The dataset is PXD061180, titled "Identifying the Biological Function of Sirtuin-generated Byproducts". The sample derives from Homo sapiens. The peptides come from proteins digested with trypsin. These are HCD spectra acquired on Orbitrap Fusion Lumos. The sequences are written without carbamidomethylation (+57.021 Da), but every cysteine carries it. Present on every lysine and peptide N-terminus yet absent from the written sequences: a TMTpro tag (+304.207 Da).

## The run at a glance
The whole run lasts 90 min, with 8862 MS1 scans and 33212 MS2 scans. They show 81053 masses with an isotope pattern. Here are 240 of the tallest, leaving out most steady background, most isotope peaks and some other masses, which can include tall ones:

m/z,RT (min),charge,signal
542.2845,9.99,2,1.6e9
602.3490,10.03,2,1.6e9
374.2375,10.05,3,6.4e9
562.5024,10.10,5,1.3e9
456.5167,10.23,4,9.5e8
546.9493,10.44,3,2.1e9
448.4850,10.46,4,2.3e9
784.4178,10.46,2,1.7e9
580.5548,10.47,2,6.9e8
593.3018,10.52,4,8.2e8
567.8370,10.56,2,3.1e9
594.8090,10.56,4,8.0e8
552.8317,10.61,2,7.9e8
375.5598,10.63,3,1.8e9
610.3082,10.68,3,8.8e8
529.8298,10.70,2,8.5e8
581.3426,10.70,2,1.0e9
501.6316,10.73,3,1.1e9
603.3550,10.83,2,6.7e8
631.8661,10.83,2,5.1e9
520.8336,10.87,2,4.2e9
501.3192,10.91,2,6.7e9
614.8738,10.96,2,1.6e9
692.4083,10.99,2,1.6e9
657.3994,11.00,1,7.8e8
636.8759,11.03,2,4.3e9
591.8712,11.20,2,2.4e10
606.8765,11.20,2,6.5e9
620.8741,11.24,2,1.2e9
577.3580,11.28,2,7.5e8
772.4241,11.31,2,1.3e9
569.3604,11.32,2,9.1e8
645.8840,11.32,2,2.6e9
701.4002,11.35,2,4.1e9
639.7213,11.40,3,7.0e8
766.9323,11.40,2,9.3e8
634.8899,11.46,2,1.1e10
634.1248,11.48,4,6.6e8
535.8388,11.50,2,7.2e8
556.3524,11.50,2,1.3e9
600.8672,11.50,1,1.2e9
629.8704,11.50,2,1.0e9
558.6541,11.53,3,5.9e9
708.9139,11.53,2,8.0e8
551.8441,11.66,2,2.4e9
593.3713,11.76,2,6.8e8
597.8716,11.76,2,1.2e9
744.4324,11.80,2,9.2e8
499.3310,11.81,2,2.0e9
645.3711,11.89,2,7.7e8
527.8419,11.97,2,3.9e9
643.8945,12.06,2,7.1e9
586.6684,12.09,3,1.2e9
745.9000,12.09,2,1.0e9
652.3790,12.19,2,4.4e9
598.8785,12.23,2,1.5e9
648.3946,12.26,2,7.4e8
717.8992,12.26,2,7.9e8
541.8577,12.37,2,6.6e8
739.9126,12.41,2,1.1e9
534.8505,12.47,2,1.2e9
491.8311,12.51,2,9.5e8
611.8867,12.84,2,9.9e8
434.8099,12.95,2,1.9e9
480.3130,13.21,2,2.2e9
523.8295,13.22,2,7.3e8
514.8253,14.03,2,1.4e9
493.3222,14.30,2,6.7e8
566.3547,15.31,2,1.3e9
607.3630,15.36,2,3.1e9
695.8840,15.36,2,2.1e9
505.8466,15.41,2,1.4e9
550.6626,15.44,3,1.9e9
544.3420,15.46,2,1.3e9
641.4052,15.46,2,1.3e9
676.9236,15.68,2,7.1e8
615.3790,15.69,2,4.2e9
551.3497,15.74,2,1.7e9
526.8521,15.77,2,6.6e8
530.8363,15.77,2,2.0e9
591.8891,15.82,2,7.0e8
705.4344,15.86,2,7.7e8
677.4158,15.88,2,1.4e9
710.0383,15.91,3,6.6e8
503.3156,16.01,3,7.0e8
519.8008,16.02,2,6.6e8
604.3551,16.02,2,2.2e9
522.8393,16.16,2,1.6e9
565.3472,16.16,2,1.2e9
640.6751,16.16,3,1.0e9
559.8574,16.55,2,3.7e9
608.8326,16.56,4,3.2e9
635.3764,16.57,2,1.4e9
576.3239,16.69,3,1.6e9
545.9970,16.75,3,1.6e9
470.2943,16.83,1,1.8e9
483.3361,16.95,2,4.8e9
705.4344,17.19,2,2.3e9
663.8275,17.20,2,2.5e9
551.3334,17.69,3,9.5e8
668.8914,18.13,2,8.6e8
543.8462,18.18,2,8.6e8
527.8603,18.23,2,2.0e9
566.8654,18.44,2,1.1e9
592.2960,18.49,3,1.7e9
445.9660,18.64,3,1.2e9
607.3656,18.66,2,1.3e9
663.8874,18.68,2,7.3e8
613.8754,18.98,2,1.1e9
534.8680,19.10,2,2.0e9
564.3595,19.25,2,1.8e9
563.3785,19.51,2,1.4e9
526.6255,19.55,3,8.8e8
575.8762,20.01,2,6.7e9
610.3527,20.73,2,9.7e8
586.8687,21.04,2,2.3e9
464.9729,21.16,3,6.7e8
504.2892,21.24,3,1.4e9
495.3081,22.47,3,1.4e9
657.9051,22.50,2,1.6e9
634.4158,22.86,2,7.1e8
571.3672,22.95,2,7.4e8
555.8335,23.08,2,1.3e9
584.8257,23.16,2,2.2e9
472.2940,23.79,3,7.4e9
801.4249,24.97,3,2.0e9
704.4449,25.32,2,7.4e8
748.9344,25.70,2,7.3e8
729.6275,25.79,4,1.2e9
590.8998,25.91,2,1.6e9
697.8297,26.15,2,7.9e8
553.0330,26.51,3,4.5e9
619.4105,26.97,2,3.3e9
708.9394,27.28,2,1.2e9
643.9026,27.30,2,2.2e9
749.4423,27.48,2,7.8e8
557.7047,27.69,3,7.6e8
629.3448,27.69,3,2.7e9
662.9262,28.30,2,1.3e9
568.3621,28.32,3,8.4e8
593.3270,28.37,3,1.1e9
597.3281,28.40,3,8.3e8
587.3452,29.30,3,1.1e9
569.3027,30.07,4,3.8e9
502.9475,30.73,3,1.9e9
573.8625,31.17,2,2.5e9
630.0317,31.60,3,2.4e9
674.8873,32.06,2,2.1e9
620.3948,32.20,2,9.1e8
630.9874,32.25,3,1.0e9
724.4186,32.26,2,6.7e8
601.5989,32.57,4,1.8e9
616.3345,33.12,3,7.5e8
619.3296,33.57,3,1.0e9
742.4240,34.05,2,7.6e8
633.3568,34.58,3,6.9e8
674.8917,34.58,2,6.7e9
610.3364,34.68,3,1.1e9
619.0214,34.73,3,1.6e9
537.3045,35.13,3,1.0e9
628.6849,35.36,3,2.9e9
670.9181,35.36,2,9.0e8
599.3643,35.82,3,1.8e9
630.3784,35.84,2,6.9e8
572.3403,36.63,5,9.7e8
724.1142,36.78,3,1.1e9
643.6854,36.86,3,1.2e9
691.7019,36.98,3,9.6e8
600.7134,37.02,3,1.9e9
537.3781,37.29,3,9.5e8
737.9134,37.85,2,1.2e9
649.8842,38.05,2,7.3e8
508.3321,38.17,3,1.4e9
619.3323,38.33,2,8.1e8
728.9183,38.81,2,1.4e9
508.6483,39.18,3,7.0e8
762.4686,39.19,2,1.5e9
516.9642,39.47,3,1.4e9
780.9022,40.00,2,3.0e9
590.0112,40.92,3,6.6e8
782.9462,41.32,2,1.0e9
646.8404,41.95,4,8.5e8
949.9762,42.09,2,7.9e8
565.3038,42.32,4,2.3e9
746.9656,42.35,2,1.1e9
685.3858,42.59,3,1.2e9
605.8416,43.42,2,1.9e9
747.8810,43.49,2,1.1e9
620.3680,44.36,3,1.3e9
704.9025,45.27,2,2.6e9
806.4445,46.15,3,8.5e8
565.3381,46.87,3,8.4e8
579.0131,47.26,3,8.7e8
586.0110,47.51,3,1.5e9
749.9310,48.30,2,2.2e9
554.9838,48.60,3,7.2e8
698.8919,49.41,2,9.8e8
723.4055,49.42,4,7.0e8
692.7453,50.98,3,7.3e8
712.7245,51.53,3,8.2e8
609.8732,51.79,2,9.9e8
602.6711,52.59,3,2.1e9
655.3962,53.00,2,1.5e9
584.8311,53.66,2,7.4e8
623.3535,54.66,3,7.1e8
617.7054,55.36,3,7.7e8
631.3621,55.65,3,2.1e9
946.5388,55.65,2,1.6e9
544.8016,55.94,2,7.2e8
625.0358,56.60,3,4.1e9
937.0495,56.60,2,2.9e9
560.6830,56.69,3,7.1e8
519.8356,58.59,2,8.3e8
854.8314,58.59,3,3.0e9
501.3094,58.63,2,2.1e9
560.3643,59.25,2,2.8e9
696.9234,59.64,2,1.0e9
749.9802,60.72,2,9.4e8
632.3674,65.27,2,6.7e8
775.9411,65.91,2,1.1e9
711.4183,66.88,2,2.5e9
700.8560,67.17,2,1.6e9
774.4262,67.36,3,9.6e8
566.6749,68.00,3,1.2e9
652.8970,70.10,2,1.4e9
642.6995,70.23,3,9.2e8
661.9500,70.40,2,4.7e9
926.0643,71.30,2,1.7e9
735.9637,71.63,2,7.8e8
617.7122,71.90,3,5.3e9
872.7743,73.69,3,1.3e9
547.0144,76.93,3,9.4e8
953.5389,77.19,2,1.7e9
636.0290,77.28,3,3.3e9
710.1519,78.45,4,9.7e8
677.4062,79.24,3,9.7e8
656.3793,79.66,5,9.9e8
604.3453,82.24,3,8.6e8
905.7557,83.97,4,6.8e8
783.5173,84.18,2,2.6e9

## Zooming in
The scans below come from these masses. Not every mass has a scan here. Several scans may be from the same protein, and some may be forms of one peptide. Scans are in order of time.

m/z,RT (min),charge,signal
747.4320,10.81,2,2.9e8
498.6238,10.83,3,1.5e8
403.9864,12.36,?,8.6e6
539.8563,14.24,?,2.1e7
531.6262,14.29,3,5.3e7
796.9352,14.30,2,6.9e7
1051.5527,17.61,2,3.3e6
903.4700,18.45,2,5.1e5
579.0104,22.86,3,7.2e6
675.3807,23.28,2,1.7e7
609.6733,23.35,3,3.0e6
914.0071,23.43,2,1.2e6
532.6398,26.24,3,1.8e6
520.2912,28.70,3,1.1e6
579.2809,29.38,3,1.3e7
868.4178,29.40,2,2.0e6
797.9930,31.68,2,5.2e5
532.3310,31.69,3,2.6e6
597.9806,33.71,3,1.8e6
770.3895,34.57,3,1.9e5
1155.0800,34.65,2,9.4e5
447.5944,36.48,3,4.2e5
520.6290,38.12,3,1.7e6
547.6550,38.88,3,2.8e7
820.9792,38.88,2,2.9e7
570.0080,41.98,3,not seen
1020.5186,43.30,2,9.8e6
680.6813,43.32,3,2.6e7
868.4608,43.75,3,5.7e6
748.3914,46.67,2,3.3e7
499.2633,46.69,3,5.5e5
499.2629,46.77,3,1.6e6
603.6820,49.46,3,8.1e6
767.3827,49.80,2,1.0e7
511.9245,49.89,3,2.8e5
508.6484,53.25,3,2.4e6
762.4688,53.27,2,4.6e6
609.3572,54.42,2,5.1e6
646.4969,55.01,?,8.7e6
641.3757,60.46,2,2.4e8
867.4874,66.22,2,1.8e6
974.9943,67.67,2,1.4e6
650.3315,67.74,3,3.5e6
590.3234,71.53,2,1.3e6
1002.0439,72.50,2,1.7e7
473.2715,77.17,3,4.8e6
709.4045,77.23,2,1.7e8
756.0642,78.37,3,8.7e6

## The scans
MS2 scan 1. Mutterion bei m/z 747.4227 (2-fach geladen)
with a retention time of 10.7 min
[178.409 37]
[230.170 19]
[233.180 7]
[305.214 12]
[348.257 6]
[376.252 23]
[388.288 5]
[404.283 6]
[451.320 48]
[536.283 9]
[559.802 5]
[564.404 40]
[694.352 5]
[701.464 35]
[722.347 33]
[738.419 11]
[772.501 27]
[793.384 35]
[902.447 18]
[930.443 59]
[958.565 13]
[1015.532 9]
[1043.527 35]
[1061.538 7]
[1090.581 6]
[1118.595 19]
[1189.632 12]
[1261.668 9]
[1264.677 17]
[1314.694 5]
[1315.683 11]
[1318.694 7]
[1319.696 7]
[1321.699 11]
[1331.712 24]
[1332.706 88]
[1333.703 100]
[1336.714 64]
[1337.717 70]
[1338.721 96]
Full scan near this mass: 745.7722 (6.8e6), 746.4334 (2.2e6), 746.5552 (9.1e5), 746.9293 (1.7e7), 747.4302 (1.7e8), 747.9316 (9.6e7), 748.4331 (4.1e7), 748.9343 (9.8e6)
Sequence: ACGEAHLK
Confidence in the match: very high
Could also be: none found
From: Deoxyribose-phosphate aldolase (DERA, Q9Y315)
Annotation: 451.320 is y1, 564.404 is y2, 701.464 is y3, 772.501 is y4, 958.565 is y6, 1118.595 is y7, 559.802 is y7^2+, 376.252 is b1, 536.283 is b2, 722.347 is b4, 793.384 is b5, 930.443 is b6, 1043.527 is b7, 348.257 is a1, 694.352 is a4, 902.447 is a6, 1015.532 is a7, 738.419 is precursor-H2O^2+, 305.214 is whole tag

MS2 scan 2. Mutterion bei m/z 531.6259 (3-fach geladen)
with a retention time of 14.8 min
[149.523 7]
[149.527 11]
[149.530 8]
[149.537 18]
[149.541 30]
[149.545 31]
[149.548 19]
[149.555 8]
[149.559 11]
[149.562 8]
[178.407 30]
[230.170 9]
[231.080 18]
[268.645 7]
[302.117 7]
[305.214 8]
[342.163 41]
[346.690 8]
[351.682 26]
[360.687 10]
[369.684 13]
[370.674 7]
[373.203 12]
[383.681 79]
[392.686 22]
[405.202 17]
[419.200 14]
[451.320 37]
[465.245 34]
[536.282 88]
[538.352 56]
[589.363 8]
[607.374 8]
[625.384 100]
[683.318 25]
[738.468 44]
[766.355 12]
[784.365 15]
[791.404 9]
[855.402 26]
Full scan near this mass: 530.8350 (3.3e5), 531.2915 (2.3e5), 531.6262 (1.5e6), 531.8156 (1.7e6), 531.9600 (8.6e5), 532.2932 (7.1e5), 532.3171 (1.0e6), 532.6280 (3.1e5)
Sequence: CAM[+15.9949]TALSSK
Confidence in the match: very high
Could also be: none found
From: T-complex protein 1 subunit eta (CCT7, Q99832)
Annotation: 451.320 is y1, 538.352 is y2, 625.384 is y3, 738.468 is y4, 465.245 is b1, 536.282 is b2, 683.318 is b3, 784.365 is b4, 855.402 is b5, 607.374 is y3-H2O, 766.355 is b4-H2O, 791.404 is b5-CH4SO, 305.214 is whole tag

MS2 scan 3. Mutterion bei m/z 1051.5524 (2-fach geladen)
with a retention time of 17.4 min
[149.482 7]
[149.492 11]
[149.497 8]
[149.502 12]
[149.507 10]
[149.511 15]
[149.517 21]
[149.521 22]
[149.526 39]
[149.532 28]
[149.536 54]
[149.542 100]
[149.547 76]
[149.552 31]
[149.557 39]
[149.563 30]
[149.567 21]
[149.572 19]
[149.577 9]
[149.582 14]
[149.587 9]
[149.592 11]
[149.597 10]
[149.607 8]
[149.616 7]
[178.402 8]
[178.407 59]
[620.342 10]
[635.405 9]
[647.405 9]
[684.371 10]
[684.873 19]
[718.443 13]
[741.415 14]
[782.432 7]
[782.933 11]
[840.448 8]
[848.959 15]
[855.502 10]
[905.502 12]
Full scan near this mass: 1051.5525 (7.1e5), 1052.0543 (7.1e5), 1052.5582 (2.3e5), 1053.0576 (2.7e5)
Sequence: QTIAHQQQQLTNLQM[+15.9949]
Confidence in the match: low
Could also be: none found
From: Poly(U)-binding-splicing factor PUF60 (PUF60, Q9UHX1), if the peptide is right
Annotation: 647.405 is b3, 718.443 is b4, 855.502 is b5, 620.342 is b8^2+, 684.371 is b9^2+, 782.432 is b11-H2O^2+, 782.933 is b11-H2O^2+ M+1

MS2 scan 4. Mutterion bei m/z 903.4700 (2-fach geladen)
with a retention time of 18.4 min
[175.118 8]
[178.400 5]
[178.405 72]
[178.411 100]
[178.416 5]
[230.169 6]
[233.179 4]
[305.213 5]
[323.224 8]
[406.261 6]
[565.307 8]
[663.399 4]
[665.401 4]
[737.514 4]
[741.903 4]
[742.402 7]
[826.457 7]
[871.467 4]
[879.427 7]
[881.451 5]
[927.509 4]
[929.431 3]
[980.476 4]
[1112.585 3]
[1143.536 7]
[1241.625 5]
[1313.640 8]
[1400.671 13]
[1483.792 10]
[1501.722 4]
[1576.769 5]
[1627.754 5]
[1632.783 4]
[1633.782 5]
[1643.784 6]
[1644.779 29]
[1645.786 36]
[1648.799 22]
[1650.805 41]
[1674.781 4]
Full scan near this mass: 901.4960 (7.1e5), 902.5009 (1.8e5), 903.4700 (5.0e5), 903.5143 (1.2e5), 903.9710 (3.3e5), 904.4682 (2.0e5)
Sequence: TSGLYTGQEYVQR
Confidence in the match: very high
Could also be: none found
From: V-type proton ATPase 116 kDa subunit a 2 (ATP6V0A2, Q9Y487)
Annotation: 175.118 is y1, 565.307 is y4, 879.427 is y7, 980.476 is y8, 1143.536 is y9, 1313.640 is y11, 1400.671 is y12, 406.261 is b1, 663.399 is b4, 826.457 is b5, 927.509 is b6, 1112.585 is b8, 1241.625 is b9, 305.213 is whole tag

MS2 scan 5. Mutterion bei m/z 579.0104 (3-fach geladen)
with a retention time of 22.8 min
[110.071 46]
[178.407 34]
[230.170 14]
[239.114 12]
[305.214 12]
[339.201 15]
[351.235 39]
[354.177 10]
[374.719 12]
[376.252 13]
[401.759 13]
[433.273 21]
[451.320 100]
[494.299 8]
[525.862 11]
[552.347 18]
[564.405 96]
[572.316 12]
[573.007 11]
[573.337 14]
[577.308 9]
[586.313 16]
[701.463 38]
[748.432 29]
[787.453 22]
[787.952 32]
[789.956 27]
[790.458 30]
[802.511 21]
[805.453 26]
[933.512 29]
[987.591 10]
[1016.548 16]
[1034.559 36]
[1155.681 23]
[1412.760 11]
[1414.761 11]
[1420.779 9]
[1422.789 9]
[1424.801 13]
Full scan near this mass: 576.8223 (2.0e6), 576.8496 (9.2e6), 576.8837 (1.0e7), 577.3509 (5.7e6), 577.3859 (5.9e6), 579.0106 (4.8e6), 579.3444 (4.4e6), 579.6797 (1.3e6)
Sequence: AGFPAGQTHLK
Confidence in the match: very high
Could also be: none found
From: Deoxyribose-phosphate aldolase (DERA, Q9Y315)
Annotation: 451.320 is y1, 564.405 is y2, 701.463 is y3, 351.235 is y3^2+, 802.511 is y4, 401.759 is y4^2+, 987.591 is y6, 494.299 is y6^2+, 1155.681 is y8, 376.252 is b1, 433.273 is b2, 748.432 is b5, 805.453 is b6, 933.512 is b7, 1034.559 is b8, 586.313 is b9^2+, 1016.548 is b8-H2O, 577.308 is b9-H2O^2+, 552.347 is a3, 573.007 is precursor-H2O^3+, 573.337 is precursor-NH3^3+, 239.114 is int. TH, 354.177 is int. PAGQ, 110.071 is imm. H, 305.214 is whole tag

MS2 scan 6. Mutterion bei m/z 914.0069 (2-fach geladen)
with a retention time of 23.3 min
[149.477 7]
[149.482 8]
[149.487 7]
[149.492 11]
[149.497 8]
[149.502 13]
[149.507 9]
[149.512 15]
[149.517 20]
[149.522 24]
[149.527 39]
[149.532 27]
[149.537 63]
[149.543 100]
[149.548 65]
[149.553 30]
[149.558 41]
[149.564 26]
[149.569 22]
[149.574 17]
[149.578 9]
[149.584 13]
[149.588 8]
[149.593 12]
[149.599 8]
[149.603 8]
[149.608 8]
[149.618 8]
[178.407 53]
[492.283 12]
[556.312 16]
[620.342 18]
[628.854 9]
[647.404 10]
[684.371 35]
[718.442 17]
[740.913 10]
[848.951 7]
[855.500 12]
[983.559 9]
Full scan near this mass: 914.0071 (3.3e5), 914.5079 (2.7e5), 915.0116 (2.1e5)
Sequence: QTIAHQQQQLTNL
Confidence in the match: very high
Could also be: none found
From: Poly(U)-binding-splicing factor PUF60 (PUF60, Q9UHX1)
Annotation: 647.404 is b3, 718.442 is b4, 855.500 is b5, 983.559 is b6, 492.283 is b6^2+, 556.312 is b7^2+, 620.342 is b8^2+, 684.371 is b9^2+, 740.913 is b10^2+

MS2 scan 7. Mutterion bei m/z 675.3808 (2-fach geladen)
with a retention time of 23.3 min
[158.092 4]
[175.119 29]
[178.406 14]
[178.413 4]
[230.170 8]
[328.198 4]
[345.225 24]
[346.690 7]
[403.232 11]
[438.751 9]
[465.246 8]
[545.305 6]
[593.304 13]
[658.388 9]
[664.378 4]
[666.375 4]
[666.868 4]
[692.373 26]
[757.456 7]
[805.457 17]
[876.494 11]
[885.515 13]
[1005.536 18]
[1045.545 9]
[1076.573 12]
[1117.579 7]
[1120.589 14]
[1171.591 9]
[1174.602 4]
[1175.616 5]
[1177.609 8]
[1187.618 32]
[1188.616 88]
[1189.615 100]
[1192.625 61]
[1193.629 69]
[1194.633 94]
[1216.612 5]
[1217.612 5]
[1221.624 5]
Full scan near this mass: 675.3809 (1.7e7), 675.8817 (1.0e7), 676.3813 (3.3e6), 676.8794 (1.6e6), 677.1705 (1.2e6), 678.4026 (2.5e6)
Sequence: CQVIAEAVR
Confidence in the match: very high
Could also be: none found
From: T-complex protein 1 subunit eta (CCT7, Q99832)
Annotation: 175.119 is y1, 345.225 is y3, 545.305 is y5, 658.388 is y6, 757.456 is y7, 885.515 is y8, 465.246 is b1, 593.304 is b2, 692.373 is b3, 805.457 is b4, 876.494 is b5, 1005.536 is b6, 1076.573 is b7, 158.092 is y1-NH3, 328.198 is y3-NH3, 664.378 is a3, 666.375 is precursor-H2O^2+, 666.868 is precursor-NH3^2+

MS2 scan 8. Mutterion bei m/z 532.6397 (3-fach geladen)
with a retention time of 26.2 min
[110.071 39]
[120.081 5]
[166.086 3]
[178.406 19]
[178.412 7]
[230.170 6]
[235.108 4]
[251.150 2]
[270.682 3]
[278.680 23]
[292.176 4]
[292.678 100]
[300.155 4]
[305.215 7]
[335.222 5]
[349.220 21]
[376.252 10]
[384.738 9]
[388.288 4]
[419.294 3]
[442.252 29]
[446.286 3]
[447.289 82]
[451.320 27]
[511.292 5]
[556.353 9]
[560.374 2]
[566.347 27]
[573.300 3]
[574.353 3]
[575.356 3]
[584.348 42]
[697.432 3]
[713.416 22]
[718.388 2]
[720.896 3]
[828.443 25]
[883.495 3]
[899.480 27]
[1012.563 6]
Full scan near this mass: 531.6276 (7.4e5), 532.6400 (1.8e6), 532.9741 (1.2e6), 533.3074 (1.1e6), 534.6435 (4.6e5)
Sequence: AAHLADFDK
Confidence in the match: very high
Could also be: none found
From: 2-5A-dependent ribonuclease (RNASEL, Q05823)
Annotation: 451.320 is y1, 566.347 is y2, 713.416 is y3, 828.443 is y4, 899.480 is y5, 1012.563 is y6, 376.252 is b1, 447.289 is b2, 584.348 is b3, 292.678 is b3^2+, 697.432 is b4, 349.220 is b4^2+, 384.738 is b5^2+, 883.495 is b6, 442.252 is b6^2+, 573.300 is b8^2+, 419.294 is a2, 556.353 is a3, 251.150 is int. HL, 300.155 is int. LAD, 110.071 is imm. H, 120.081 is imm. F, 305.215 is whole tag

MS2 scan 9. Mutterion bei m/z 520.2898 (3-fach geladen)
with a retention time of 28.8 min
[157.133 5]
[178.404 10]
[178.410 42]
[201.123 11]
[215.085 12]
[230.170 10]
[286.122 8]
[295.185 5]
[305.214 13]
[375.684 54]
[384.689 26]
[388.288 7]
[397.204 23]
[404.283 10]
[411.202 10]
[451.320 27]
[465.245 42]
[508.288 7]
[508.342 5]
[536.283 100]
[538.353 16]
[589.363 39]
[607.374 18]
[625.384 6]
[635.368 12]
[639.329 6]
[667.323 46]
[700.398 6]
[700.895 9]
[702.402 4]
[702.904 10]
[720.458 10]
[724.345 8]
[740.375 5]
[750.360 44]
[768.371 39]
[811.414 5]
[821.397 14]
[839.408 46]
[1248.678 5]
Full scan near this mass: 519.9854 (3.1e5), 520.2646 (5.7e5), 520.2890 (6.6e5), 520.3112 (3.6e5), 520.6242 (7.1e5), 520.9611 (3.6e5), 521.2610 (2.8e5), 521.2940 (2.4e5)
Against scan 2, the neutral mass is about 34.01 Da lighter. Shared peaks include scan 2's b1, b2, y1 and y2.
Sequence: CAMTALS[-18.0106]SK
Confidence in the match: high
Could also be: none found
From: T-complex protein 1 subunit eta (CCT7, Q99832)
Annotation: 451.320 is y1, 538.353 is y2, 607.374 is y3, 720.458 is y4, 465.245 is b1, 536.283 is b2, 667.323 is b3, 768.371 is b4, 839.408 is b5, 589.363 is y3-H2O, 295.185 is y3-H2O^2+, 750.360 is b4-H2O, 821.397 is b5-H2O, 508.288 is a2, 639.329 is a3, 740.375 is a4, 811.414 is a5, 305.214 is whole tag

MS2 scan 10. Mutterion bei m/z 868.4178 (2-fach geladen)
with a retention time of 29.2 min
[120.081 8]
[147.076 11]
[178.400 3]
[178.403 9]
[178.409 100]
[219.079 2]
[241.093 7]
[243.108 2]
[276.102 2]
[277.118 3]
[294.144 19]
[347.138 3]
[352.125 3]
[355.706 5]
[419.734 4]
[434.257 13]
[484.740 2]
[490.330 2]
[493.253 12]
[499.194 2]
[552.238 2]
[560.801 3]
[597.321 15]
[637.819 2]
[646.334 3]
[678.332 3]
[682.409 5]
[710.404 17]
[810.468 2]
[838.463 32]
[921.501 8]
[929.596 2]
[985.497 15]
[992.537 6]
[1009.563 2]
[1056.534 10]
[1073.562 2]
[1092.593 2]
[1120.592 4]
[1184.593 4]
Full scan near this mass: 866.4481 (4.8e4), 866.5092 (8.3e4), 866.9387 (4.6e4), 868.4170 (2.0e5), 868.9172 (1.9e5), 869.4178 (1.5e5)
Sequence: EYLQM[+15.9949]AQNGSFQ
Confidence in the match: very high
Could also be: none found
From: Cysteine--tRNA ligase, cytoplasmic (CARS1, P49589)
Annotation: 147.076 is y1, 294.144 is y2, 552.238 is y5, 434.257 is b1, 597.321 is b2, 710.404 is b3, 838.463 is b4, 985.497 is b5, 1056.534 is b6, 1184.593 is b7, 277.118 is y2-NH3, 921.501 is b5-CH4SO, 992.537 is b6-CH4SO, 1120.592 is b7-CH4SO, 682.409 is a3, 810.468 is a4, 219.079 is int. M[+15.9949]A, 243.108 is int. QN, 276.102 is int. QM[+15.9949], 347.138 is int. QM[+15.9949]A, 120.081 is imm. F

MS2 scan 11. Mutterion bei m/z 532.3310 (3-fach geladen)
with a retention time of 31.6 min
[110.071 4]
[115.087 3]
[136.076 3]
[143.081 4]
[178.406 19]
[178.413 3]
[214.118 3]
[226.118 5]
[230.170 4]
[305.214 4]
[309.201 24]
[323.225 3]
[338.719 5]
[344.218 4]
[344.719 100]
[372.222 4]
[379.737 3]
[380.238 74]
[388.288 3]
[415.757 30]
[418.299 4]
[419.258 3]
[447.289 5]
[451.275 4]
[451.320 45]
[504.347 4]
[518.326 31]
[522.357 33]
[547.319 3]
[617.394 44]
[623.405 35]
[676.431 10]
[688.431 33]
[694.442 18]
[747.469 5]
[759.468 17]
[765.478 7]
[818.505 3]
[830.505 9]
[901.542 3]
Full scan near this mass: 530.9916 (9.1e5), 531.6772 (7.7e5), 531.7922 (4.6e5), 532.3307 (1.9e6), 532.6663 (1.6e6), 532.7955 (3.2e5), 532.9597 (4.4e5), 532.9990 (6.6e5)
Sequence: AAAVAAAAATAK
Confidence in the match: very high
Could also be: none found
From: Poly(U)-binding-splicing factor PUF60 (PUF60, Q9UHX1)
Annotation: 451.320 is y1, 522.357 is y2, 623.405 is y3, 694.442 is y4, 765.478 is y5, 447.289 is b2, 518.326 is b3, 617.394 is b4, 688.431 is b5, 759.468 is b6, 830.505 is b7, 901.542 is b8, 504.347 is y2-H2O, 676.431 is y4-H2O, 338.719 is y4-H2O^2+, 747.469 is y5-H2O, 818.505 is y6-H2O, 115.087 is int. AA-CO, 143.081 is int. AA, 214.118 is int. AAA, 305.214 is whole tag

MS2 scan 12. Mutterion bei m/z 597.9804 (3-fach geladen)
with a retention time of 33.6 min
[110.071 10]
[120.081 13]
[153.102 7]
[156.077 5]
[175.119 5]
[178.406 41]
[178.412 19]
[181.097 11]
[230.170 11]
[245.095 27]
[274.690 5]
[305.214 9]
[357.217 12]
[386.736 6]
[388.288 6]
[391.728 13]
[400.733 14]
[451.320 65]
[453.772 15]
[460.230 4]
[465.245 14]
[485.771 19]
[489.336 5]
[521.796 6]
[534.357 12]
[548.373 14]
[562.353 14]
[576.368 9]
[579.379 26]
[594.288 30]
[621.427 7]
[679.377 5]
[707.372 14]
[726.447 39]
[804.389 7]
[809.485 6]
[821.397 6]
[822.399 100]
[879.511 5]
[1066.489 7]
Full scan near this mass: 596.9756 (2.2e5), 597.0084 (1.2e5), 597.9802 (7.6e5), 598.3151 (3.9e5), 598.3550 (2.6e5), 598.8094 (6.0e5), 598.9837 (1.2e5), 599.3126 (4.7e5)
Sequence: CEIDPM[+15.9949]FQK
Confidence in the match: very high
Could also be: none found
From: Condensin complex subunit 2 (NCAPH, Q15003)
Annotation: 451.320 is y1, 579.379 is y2, 726.447 is y3, 485.771 is y5^2+, 465.245 is b1, 594.288 is b2, 707.372 is b3, 822.399 is b4, 1066.489 is b6, 562.353 is y2-NH3, 809.485 is y4-CH4SO, 453.772 is y5-CH4SO^2+, 804.389 is b4-H2O, 679.377 is a3, 245.095 is int. PM[+15.9949], 120.081 is imm. F, 305.214 is whole tag

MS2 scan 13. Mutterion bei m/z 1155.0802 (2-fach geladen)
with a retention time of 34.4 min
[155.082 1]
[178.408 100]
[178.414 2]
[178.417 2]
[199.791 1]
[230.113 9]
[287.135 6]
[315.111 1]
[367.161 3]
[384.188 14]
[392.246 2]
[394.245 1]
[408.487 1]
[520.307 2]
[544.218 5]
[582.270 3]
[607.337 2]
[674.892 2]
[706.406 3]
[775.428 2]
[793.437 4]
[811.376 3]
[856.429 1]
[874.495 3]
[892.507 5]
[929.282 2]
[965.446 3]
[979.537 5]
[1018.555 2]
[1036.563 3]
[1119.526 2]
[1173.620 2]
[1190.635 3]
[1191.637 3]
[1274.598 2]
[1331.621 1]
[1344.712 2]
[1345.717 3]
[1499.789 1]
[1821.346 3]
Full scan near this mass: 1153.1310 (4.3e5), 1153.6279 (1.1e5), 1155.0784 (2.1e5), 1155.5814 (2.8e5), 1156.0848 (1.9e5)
Sequence: SQSVSVSGPGPGPGPGLCPGPN
Confidence in the match: very high
Could also be: none found
From: Cleavage stimulation factor subunit 2 tau variant (CSTF2T, Q9H0L4)
Annotation: 230.113 is y2, 287.135 is y3, 384.188 is y4, 544.218 is y5, 811.376 is y8, 965.446 is y10, 1119.526 is y12, 392.246 is b1, 520.307 is b2, 607.337 is b3, 706.406 is b4, 793.437 is b5, 892.507 is b6, 979.537 is b7, 1036.563 is b8, 1190.635 is b10, 1344.712 is b12, 367.161 is y4-NH3, 775.428 is b5-H2O, 874.495 is b6-H2O, 1018.555 is b8-H2O, 315.111 is int. CPG, 582.270 is int. PGPGLC, 1191.637 is b10 M+1, 1345.717 is b12 M+1

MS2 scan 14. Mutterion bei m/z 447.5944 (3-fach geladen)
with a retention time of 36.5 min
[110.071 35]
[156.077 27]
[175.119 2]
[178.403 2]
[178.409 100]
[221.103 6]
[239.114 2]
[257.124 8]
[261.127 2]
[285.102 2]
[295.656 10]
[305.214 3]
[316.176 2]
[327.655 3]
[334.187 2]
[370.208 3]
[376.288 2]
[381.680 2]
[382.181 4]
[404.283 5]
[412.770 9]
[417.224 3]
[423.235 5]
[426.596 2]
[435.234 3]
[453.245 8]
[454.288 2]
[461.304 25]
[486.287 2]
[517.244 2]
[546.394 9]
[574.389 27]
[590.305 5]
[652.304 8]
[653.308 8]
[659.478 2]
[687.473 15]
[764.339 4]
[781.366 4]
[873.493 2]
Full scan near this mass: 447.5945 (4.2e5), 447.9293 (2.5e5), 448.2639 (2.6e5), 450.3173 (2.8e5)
Sequence: VGLIHM[+15.9949]LTH
Confidence in the match: very high
Could also be: none found
From: Chitinase domain-containing protein 1 (CHID1, Q9BWS9)
Annotation: 156.077 is y1, 257.124 is y2, 370.208 is y3, 517.244 is y4, 327.655 is y5^2+, 404.283 is b1, 461.304 is b2, 574.389 is b3, 687.473 is b4, 412.770 is b5^2+, 486.287 is b6^2+, 239.114 is y2-H2O, 453.245 is y4-CH4SO, 590.305 is y5-CH4SO, 295.656 is y5-CH4SO^2+, 873.493 is y8-CH4SO, 376.288 is a1, 546.394 is a3, 659.478 is a4, 261.127 is int. M[+15.9949]L, 285.102 is int. HM[+15.9949], 110.071 is imm. H, 305.214 is whole tag

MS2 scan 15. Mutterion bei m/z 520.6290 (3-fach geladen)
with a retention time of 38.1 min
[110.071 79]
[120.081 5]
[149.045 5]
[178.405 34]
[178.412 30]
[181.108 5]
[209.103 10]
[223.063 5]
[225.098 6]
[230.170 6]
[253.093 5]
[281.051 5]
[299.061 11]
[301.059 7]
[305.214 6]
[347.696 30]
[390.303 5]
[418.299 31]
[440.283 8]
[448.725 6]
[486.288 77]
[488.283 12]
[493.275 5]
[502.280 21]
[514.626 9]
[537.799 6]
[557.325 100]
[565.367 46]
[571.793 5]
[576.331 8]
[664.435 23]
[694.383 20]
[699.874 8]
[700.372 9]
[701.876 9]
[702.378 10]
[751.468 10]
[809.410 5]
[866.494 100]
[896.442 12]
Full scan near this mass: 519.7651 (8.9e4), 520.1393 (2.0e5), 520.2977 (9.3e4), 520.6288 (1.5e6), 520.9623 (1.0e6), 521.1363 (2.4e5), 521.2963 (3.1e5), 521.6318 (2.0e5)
Sequence: M[+15.9949]IEDSGKR
Confidence in the match: moderate
Could also be: IM[+15.9949]EDSGKR - very low
From: Dystrobrevin alpha (DTNA, Q9Y4J8), if the peptide is right
Annotation (top candidate): 664.435 is y3, 751.468 is y4, 866.494 is y5, 694.383 is b3, 809.410 is b4, 896.442 is b5, 514.626 is precursor-H2O^3+, 305.214 is whole tag

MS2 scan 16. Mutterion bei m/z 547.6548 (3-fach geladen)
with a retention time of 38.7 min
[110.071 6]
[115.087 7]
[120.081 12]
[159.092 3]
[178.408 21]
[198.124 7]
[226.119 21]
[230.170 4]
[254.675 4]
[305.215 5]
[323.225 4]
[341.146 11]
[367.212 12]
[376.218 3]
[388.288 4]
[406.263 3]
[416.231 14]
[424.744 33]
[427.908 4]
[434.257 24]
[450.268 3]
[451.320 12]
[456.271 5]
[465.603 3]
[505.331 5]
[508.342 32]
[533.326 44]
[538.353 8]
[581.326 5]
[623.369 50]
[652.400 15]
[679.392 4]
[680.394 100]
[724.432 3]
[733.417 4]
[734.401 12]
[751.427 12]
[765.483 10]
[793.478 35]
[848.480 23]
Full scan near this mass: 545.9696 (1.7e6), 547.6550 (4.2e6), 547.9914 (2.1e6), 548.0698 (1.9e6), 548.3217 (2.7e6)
Sequence: EVFIPQDGK
Confidence in the match: very high
Could also be: none found
From: Cysteine--tRNA ligase, cytoplasmic (CARS1, P49589)
Annotation: 451.320 is y1, 508.342 is y2, 254.675 is y2^2+, 623.369 is y3, 751.427 is y4, 376.218 is y4^2+, 848.480 is y5, 424.744 is y5^2+, 434.257 is b1, 533.326 is b2, 680.394 is b3, 793.478 is b4, 733.417 is y4-H2O, 734.401 is y4-NH3, 367.212 is y4-H2O^2+, 416.231 is y5-NH3^2+, 406.263 is a1, 505.331 is a2, 652.400 is a3, 765.483 is a4, 198.124 is int. PQ-CO, 226.119 is int. PQ, 341.146 is int. PQD, 120.081 is imm. F, 305.215 is whole tag

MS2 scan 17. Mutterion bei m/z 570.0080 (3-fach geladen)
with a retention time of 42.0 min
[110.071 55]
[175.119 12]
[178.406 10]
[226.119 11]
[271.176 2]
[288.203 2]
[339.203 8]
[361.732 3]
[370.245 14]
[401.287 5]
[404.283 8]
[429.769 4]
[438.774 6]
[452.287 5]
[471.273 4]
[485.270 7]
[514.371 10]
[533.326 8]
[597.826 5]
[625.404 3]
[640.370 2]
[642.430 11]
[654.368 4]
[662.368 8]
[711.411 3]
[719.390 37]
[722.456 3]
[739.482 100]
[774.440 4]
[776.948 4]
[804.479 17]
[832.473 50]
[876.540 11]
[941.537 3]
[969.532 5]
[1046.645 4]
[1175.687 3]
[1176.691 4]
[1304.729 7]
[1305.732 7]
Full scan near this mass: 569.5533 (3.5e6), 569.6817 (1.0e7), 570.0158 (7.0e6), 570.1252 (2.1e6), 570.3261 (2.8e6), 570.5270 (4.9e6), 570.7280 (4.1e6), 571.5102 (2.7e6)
Sequence: VEEGLHPQIIIR
Confidence in the match: very high
Could also be: none found
From: T-complex protein 1 subunit eta (CCT7, Q99832)
Annotation: 175.119 is y1, 288.203 is y2, 401.287 is y3, 514.371 is y4, 642.430 is y5, 739.482 is y6, 370.245 is y6^2+, 876.540 is y7, 438.774 is y7^2+, 1046.645 is y9, 1175.687 is y10, 1304.729 is y11, 404.283 is b1, 533.326 is b2, 662.368 is b3, 719.390 is b4, 832.473 is b5, 969.532 is b6, 485.270 is b6^2+, 597.826 is b8^2+, 654.368 is b9^2+, 271.176 is y2-NH3, 625.404 is y5-NH3, 722.456 is y6-NH3, 361.732 is y6-NH3^2+, 804.479 is a5, 941.537 is a6, 226.119 is int. PQ, 339.203 is int. PQI, 452.287 is int. PQII, 110.071 is imm. H, 1176.691 is y10 M+1, 1305.732 is y11 M+1

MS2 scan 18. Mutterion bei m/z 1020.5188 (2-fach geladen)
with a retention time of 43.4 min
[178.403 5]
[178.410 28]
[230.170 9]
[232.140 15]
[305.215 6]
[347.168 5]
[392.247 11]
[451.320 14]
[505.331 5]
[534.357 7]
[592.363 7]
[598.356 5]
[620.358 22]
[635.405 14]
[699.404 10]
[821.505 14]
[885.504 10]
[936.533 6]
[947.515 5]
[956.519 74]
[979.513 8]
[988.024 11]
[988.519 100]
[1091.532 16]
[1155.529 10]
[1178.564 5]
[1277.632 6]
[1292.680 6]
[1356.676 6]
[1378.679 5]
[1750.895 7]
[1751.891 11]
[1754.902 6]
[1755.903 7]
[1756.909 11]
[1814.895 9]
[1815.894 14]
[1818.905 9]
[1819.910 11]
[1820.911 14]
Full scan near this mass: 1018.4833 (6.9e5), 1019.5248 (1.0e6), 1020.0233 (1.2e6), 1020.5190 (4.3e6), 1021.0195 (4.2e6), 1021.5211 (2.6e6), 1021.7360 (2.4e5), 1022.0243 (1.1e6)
Sequence: SIDM[+15.9949]SWDSVTM[+15.9949]K
Confidence in the match: very high
Could also be: none found
From: Poly(U)-binding-splicing factor PUF60 (PUF60, Q9UHX1)
Annotation: 451.320 is y1, 598.356 is y2, 699.404 is y3, 885.504 is y5, 392.247 is b1, 505.331 is b2, 620.358 is b3, 1155.529 is b7, 534.357 is y2-CH4SO, 635.405 is y3-CH4SO, 821.505 is y5-CH4SO, 936.533 is y6-CH4SO, 1356.676 is y9-CH4SO, 1091.532 is b7-CH4SO, 1178.564 is b8-CH4SO, 1277.632 is b9-CH4SO, 1378.679 is b10-CH4SO, 592.363 is a3, 988.519 is precursor-CH4SO^2+, 305.215 is whole tag

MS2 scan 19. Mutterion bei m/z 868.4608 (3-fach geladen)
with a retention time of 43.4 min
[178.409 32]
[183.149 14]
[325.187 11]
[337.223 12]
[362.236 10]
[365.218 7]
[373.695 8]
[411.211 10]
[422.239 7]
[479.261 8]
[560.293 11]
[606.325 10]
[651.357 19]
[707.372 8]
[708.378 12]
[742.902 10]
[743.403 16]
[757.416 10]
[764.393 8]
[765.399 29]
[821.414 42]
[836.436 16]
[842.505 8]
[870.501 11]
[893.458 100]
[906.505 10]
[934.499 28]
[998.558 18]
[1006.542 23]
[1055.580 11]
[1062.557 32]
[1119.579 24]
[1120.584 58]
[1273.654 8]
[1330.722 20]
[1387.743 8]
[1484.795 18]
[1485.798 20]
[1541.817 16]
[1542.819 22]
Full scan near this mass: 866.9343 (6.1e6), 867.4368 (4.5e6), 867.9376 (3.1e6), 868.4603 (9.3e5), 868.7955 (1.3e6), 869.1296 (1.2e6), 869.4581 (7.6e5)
Sequence: GPM[+15.9949]TGGIQGPGPINIGAGGPPQGPR
Confidence in the match: very high
Could also be: none found
From: Cleavage stimulation factor subunit 2 tau variant (CSTF2T, Q9H0L4)
Annotation: 651.357 is y6, 708.378 is y7, 765.399 is y8, 836.436 is y9, 893.458 is y10, 1006.542 is y11, 1120.584 is y12, 1330.722 is y14, 1387.743 is y15, 1484.795 is y16, 742.902 is y16^2+, 1541.817 is y17, 362.236 is b1, 606.325 is b3, 707.372 is b4, 764.393 is b5, 821.414 is b6, 934.499 is b7, 1062.557 is b8, 1119.579 is b9, 1273.654 is b11, 757.416 is b6-CH4SO, 870.501 is b7-CH4SO, 998.558 is b8-CH4SO, 1055.580 is b9-CH4SO, 906.505 is a7, 325.187 is int. PIN, 365.218 is int. PGPI, 479.261 is int. PGPIN, 743.403 is y16^2+ M+1, 1485.798 is y16 M+1, 1542.819 is y17 M+1

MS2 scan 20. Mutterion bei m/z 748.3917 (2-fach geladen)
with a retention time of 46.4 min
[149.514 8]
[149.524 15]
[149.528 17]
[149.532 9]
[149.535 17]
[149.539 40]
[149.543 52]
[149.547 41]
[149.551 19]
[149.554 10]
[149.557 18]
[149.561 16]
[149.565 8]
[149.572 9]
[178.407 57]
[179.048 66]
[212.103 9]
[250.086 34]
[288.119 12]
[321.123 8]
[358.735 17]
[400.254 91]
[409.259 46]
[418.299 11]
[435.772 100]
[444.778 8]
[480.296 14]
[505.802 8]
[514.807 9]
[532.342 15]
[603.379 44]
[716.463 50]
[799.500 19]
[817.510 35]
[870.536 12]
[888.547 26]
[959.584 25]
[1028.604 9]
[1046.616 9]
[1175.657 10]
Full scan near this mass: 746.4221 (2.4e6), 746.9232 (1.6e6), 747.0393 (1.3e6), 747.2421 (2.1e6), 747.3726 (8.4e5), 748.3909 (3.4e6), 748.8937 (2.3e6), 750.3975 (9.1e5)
Sequence: INALTAASEAAC
Confidence in the match: very high
Could also be: none found
From: T-complex protein 1 subunit eta (CCT7, Q99832)
Annotation: 179.048 is y1, 250.086 is y2, 321.123 is y3, 418.299 is b1, 532.342 is b2, 603.379 is b3, 716.463 is b4, 817.510 is b5, 888.547 is b6, 959.584 is b7, 1046.616 is b8, 1175.657 is b9, 799.500 is b5-H2O, 870.536 is b6-H2O, 1028.604 is b8-H2O, 288.119 is int. ASE

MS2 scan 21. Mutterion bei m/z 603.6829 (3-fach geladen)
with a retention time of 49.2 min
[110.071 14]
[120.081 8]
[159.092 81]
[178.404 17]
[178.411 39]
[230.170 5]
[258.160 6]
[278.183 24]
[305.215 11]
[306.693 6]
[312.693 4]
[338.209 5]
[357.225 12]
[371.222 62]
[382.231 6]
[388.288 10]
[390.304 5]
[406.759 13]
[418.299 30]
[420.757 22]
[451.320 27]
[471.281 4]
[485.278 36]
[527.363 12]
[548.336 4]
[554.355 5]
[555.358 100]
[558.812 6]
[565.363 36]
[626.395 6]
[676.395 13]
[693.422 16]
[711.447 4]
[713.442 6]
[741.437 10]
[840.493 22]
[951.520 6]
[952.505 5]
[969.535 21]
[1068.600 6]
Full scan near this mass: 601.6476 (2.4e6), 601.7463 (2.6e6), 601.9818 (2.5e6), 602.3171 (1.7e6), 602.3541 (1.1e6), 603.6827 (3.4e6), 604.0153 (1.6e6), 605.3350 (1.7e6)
Sequence: LHWVEFQNK
Confidence in the match: very high
Could also be: none found
From: V-type proton ATPase 116 kDa subunit a 2 (ATP6V0A2, Q9Y487) (or a close relative)
Annotation: 451.320 is y1, 565.363 is y2, 693.422 is y3, 1068.600 is y6, 418.299 is b1, 555.358 is b2, 278.183 is b2^2+, 741.437 is b3, 371.222 is b3^2+, 420.757 is b4^2+, 485.278 is b5^2+, 558.812 is b6^2+, 548.336 is y2-NH3, 676.395 is y3-NH3, 952.505 is y5-NH3, 390.304 is a1, 527.363 is a2, 713.442 is a3, 110.071 is imm. H, 120.081 is imm. F, 159.092 is imm. W, 305.215 is whole tag

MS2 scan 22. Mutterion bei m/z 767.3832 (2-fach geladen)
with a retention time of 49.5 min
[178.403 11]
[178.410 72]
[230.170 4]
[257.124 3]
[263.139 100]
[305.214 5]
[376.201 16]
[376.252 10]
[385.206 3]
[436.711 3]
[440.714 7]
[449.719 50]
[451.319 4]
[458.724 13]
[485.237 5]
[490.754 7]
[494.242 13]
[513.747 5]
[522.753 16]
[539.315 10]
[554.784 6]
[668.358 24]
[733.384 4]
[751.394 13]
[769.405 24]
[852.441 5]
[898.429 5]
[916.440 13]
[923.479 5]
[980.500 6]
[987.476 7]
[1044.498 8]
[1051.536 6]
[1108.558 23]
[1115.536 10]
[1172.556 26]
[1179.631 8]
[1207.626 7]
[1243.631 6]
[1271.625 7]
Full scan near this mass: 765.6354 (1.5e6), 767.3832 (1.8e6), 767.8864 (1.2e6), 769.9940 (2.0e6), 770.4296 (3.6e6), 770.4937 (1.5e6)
Sequence: AYETM[+15.9949]AGAGVPF
Confidence in the match: very high
Could also be: none found
From: Metastasis-associated protein MTA2 (MTA2, O94776)
Annotation: 263.139 is y2, 376.252 is b1, 539.315 is b2, 668.358 is b3, 769.405 is b4, 916.440 is b5, 987.476 is b6, 1044.498 is b7, 1115.536 is b8, 1172.556 is b9, 1271.625 is b10, 751.394 is b4-H2O, 852.441 is b5-CH4SO, 898.429 is b5-H2O, 923.479 is b6-CH4SO, 980.500 is b7-CH4SO, 1051.536 is b8-CH4SO, 1108.558 is b9-CH4SO, 1207.626 is b10-CH4SO, 1243.631 is a10, 257.124 is int. AGAG, 305.214 is whole tag

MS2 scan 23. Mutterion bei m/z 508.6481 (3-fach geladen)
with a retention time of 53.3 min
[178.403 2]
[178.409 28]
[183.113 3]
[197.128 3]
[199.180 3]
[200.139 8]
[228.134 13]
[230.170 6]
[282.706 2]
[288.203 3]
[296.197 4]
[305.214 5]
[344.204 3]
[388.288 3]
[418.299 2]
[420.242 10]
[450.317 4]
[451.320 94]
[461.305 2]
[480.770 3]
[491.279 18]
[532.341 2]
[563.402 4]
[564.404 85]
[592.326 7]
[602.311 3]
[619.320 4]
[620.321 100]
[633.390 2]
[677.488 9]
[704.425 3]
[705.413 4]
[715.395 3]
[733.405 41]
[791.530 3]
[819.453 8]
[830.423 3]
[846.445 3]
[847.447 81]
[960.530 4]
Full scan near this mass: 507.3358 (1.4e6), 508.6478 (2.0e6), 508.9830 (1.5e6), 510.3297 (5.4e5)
Sequence: DAELNILK
Confidence in the match: very high
Could also be: none found
From: Very large A-kinase anchor protein (CRYBG3, Q68DQ2)
Annotation: 451.320 is y1, 564.404 is y2, 282.706 is y2^2+, 677.488 is y3, 791.530 is y4, 420.242 is b1, 491.279 is b2, 620.321 is b3, 733.405 is b4, 847.447 is b5, 960.530 is b6, 602.311 is b3-H2O, 715.395 is b4-H2O, 830.423 is b5-NH3, 592.326 is a3, 705.413 is a4, 819.453 is a5, 200.139 is int. LN-CO, 228.134 is int. LN, 305.214 is whole tag

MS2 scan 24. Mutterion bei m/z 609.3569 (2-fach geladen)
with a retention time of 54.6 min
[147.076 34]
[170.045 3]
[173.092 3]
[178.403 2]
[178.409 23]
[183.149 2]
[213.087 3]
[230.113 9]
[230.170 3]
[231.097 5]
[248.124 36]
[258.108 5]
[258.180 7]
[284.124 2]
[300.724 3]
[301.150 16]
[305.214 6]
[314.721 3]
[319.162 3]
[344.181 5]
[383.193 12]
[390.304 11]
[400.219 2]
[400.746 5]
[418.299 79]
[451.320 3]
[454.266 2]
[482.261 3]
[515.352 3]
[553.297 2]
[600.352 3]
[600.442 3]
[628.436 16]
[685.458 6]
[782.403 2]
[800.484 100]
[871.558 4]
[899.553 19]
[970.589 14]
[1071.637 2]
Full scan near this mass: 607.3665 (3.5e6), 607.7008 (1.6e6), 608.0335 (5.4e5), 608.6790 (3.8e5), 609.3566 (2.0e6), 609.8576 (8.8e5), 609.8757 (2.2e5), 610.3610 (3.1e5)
Sequence: LPIGDVATQ
Confidence in the match: very high
Could also be: none found
From: T-complex protein 1 subunit eta (CCT7, Q99832)
Annotation: 147.076 is y1, 248.124 is y2, 319.162 is y3, 418.299 is b1, 515.352 is b2, 628.436 is b3, 685.458 is b4, 800.484 is b5, 899.553 is b6, 970.589 is b7, 1071.637 is b8, 230.113 is y2-H2O, 231.097 is y2-NH3, 301.150 is y3-H2O, 400.219 is y4-H2O, 782.403 is y8-H2O, 390.304 is a1, 600.442 is a3, 871.558 is a6, 600.352 is precursor-H2O^2+, 173.092 is int. AT, 383.193 is int. PIGD, 482.261 is int. PIGDV, 553.297 is int. PIGDVA, 305.214 is whole tag

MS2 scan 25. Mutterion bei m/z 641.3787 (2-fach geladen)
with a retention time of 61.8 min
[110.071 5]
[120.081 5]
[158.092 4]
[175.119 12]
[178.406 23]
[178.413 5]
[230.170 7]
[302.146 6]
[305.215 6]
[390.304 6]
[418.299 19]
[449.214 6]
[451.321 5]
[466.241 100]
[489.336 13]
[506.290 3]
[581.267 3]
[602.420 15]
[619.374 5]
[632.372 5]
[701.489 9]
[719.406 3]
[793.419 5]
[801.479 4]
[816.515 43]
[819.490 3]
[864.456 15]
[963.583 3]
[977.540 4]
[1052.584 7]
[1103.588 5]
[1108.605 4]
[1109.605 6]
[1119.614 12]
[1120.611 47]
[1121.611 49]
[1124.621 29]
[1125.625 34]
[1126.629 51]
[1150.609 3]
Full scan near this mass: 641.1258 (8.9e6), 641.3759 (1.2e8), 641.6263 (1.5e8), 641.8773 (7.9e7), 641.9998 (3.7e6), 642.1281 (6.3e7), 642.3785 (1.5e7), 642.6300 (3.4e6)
Sequence: LALVDFGSR
Confidence in the match: very high
Could also be: none found
From: Glutamyl-tRNA(Gln) amidotransferase subunit C, mitochondrial (GATC, O43716)
Annotation: 175.119 is y1, 466.241 is y4, 581.267 is y5, 793.419 is y7, 864.456 is y8, 418.299 is b1, 489.336 is b2, 602.420 is b3, 701.489 is b4, 816.515 is b5, 963.583 is b6, 158.092 is y1-NH3, 302.146 is y3-NH3, 449.214 is y4-NH3, 390.304 is a1, 632.372 is precursor-H2O^2+, 120.081 is imm. F, 305.215 is whole tag

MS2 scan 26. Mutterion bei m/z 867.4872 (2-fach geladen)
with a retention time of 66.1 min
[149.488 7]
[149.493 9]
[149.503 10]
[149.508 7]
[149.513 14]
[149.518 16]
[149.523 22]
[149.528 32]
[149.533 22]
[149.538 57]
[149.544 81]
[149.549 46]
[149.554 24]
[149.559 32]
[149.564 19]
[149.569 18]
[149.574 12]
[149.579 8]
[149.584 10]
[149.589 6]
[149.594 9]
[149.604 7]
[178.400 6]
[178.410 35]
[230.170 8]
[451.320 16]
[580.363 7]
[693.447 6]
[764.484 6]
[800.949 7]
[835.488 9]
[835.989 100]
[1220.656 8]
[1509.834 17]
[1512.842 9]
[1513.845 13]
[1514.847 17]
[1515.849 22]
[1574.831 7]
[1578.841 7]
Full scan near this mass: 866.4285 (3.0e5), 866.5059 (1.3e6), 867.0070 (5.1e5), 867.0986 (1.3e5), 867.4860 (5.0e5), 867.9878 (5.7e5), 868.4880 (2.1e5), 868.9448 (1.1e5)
Sequence: M[+15.9949]LFEEALEK
Confidence in the match: moderate
Could also be: none found
From: Metastasis-associated protein MTA2 (MTA2, O94776), if the peptide is right
Annotation: 451.320 is y1, 580.363 is y2, 693.447 is y3, 764.484 is y4, 835.488 is precursor-CH4SO^2+

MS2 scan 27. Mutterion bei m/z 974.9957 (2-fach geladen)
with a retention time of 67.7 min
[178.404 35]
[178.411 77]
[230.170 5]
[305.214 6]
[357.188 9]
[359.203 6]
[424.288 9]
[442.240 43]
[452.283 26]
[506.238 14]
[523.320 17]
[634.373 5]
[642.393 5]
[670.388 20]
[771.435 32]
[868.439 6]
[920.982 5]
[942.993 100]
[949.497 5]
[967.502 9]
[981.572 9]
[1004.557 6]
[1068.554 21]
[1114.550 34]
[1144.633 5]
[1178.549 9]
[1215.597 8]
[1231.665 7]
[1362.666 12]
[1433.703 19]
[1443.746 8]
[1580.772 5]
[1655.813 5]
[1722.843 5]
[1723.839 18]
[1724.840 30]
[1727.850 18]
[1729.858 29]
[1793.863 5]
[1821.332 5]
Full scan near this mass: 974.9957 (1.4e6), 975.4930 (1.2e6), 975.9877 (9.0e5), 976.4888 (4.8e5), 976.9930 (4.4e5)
Sequence: FAFTPIYSPDM[+15.9949]PSR
Confidence in the match: very high
Could also be: none found
From: E3 ubiquitin-protein ligase MARCHF6 (MARCHF6, O60337)
Annotation: 359.203 is y3, 506.238 is y4, 1178.549 is y10, 452.283 is b1, 523.320 is b2, 670.388 is b3, 771.435 is b4, 981.572 is b6, 1144.633 is b7, 1231.665 is b8, 1443.746 is b10, 442.240 is y4-CH4SO, 1114.550 is y10-CH4SO, 1215.597 is y11-CH4SO, 1362.666 is y12-CH4SO, 1433.703 is y13-CH4SO, 424.288 is a1, 642.393 is a3, 942.993 is precursor-CH4SO^2+, 305.214 is whole tag

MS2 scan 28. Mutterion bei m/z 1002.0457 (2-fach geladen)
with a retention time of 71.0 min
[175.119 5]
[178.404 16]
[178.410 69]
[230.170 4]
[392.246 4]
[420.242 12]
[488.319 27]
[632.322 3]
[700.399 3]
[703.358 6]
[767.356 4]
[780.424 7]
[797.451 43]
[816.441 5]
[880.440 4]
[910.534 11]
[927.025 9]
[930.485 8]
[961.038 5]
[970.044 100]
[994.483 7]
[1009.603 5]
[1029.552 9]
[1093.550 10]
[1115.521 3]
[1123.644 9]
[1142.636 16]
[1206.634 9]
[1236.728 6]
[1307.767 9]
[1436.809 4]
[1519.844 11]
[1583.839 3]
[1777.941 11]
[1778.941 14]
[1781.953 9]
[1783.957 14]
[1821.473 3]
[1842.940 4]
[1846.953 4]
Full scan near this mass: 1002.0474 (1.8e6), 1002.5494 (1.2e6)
Sequence: DM[+15.9949]EALNVLPPDVLTR
Confidence in the match: very high
Could also be: none found
From: Cysteine--tRNA ligase, cytoplasmic (CARS1, P49589)
Annotation: 175.119 is y1, 488.319 is y4, 700.399 is y6, 797.451 is y7, 910.534 is y8, 1009.603 is y9, 1123.644 is y10, 1236.728 is y11, 1307.767 is y12, 1436.809 is y13, 1583.839 is y14, 420.242 is b1, 767.356 is b4, 880.440 is b5, 994.483 is b6, 1093.550 is b7, 1206.634 is b8, 780.424 is y7-NH3, 1519.844 is y14-CH4SO, 632.322 is b3-CH4SO, 703.358 is b4-CH4SO, 816.441 is b5-CH4SO, 930.485 is b6-CH4SO, 1029.552 is b7-CH4SO, 1142.636 is b8-CH4SO, 392.246 is a1, 970.044 is precursor-CH4SO^2+

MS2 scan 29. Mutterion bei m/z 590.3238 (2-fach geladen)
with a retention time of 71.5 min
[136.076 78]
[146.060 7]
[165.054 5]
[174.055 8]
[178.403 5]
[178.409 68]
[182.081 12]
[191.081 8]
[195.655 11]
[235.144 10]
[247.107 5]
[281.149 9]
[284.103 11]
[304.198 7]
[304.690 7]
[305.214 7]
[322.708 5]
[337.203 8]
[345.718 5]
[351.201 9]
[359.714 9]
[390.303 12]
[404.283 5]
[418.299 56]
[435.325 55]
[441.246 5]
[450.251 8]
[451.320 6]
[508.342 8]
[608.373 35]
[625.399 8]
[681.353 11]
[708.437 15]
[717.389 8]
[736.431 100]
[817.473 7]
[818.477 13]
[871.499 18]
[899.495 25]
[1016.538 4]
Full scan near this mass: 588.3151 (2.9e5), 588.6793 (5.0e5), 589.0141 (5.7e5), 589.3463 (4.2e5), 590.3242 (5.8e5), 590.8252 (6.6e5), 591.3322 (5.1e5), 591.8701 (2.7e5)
Sequence: no peptide assigned

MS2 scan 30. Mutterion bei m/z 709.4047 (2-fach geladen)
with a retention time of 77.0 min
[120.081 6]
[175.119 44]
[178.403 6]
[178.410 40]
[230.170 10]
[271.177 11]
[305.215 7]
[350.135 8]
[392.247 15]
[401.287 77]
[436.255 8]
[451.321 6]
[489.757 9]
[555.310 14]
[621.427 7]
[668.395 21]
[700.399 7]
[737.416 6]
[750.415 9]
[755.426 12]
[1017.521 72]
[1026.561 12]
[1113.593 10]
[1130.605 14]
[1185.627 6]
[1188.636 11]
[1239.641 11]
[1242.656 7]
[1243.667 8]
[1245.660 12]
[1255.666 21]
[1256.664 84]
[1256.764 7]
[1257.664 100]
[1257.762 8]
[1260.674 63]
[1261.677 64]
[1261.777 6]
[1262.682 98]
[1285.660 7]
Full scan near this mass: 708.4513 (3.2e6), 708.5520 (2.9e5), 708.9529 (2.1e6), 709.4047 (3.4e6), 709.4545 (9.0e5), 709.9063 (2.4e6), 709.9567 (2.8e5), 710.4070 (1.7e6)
Sequence: SYISFDILR
Confidence in the match: very high
Could also be: none found
From: Cysteine--tRNA ligase, cytoplasmic (CARS1, P49589)
Annotation: 175.119 is y1, 401.287 is y3, 750.415 is y6, 1026.561 is y8, 392.247 is b1, 555.310 is b2, 668.395 is b3, 755.426 is b4, 1017.521 is b6, 1130.605 is b7, 271.177 is y2-NH3, 737.416 is b4-H2O, 700.399 is precursor-H2O^2+, 350.135 is int. SFD, 120.081 is imm. F, 305.215 is whole tag

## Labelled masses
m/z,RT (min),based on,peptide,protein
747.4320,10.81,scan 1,ACGEAHLK,DERA
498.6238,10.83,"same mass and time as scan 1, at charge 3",ACGEAHLK,DERA
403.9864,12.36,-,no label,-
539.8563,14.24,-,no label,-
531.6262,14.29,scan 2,CAM[+15.9949]TALSSK,CCT7
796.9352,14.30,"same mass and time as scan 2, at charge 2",CAM[+15.9949]TALSSK,CCT7
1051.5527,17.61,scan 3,QTIAHQQQQLTNLQM[+15.9949] (only a guess),"PUF60, if the peptide is right"
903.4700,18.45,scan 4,TSGLYTGQEYVQR,ATP6V0A2
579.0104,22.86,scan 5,AGFPAGQTHLK,DERA
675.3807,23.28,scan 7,CQVIAEAVR,CCT7
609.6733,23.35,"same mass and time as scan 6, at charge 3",QTIAHQQQQLTNL,PUF60
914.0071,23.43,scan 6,QTIAHQQQQLTNL,PUF60
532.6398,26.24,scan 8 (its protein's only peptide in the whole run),AAHLADFDK,RNASEL (rests on one peptide)
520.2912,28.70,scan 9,CAMTALS[-18.0106]SK,CCT7
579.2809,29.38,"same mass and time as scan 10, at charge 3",EYLQM[+15.9949]AQNGSFQ,CARS1
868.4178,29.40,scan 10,EYLQM[+15.9949]AQNGSFQ,CARS1
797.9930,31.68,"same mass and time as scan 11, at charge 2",AAAVAAAAATAK,PUF60
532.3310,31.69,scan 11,AAAVAAAAATAK,PUF60
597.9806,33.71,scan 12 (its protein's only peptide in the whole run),CEIDPM[+15.9949]FQK,NCAPH (rests on one peptide)
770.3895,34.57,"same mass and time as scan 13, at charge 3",SQSVSVSGPGPGPGPGLCPGPN,CSTF2T
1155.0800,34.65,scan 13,SQSVSVSGPGPGPGPGLCPGPN,CSTF2T
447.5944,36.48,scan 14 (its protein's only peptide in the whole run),VGLIHM[+15.9949]LTH,CHID1 (rests on one peptide)
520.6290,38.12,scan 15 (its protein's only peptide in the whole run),M[+15.9949]IEDSGKR (uncertain),"DTNA, if the peptide is right (rests on one peptide)"
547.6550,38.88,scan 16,EVFIPQDGK,CARS1
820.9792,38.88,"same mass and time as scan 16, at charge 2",EVFIPQDGK,CARS1
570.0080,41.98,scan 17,VEEGLHPQIIIR,CCT7
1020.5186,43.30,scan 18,SIDM[+15.9949]SWDSVTM[+15.9949]K,PUF60
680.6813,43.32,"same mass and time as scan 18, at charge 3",SIDM[+15.9949]SWDSVTM[+15.9949]K,PUF60
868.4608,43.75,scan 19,GPM[+15.9949]TGGIQGPGPINIGAGGPPQGPR,CSTF2T
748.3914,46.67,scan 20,INALTAASEAAC,CCT7
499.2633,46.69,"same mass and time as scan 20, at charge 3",INALTAASEAAC,CCT7
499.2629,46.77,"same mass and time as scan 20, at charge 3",INALTAASEAAC,CCT7
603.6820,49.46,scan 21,LHWVEFQNK,ATP6V0A2 (or a close relative)
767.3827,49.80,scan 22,AYETM[+15.9949]AGAGVPF,MTA2
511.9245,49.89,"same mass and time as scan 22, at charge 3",AYETM[+15.9949]AGAGVPF,MTA2
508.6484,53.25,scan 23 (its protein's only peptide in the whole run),DAELNILK,CRYBG3 (rests on one peptide)
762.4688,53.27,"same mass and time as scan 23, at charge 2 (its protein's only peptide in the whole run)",DAELNILK,CRYBG3 (rests on one peptide)
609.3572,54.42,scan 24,LPIGDVATQ,CCT7
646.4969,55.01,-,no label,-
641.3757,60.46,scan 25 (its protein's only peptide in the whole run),LALVDFGSR,GATC (rests on one peptide)
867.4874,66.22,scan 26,M[+15.9949]LFEEALEK (uncertain),"MTA2, if the peptide is right"
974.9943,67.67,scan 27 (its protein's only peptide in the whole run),FAFTPIYSPDM[+15.9949]PSR,MARCHF6 (rests on one peptide)
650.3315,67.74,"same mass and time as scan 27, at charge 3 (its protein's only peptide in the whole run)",FAFTPIYSPDM[+15.9949]PSR,MARCHF6 (rests on one peptide)
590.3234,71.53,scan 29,no label,-
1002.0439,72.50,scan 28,DM[+15.9949]EALNVLPPDVLTR,CARS1
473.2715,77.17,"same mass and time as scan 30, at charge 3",SYISFDILR,CARS1
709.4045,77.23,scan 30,SYISFDILR,CARS1
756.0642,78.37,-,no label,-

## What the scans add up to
- Scans 1 and 5: 2 peptides of Deoxyribose-phosphate aldolase (DERA, Q9Y315). These scans cover residues 127-137 and 181-188 of its 318 residues.
- Scans 2, 7, 9, 17, 20 and 24: 5 peptides of T-complex protein 1 subunit eta (CCT7, Q99832). These scans cover residues 29-37, 112-123, 158-166, 293-301 and 500-511 of its 543 residues.
- Scans 4 and 21: 2 peptides of V-type proton ATPase 116 kDa subunit a 2 (ATP6V0A2, Q9Y487). These scans cover residues 638-650 and 820-828 of its 856 residues. 1 of the peptides could also come from a close relative.
- Scans 6, 11 and 18: 3 peptides of Poly(U)-binding-splicing factor PUF60 (PUF60, Q9UHX1). These scans cover residues 86-98, 157-168 and 321-332 of its 559 residues. Scan 3 may belong here too.
- Scans 10, 16, 28 and 30: 4 peptides of Cysteine--tRNA ligase, cytoplasmic (CARS1, P49589). These scans cover residues 40-48, 70-78, 226-240 and 737-748 of its 748 residues.
- Scans 13 and 19: 2 peptides of Cleavage stimulation factor subunit 2 tau variant (CSTF2T, Q9H0L4). These scans cover residues 205-226 and 469-493 of its 616 residues.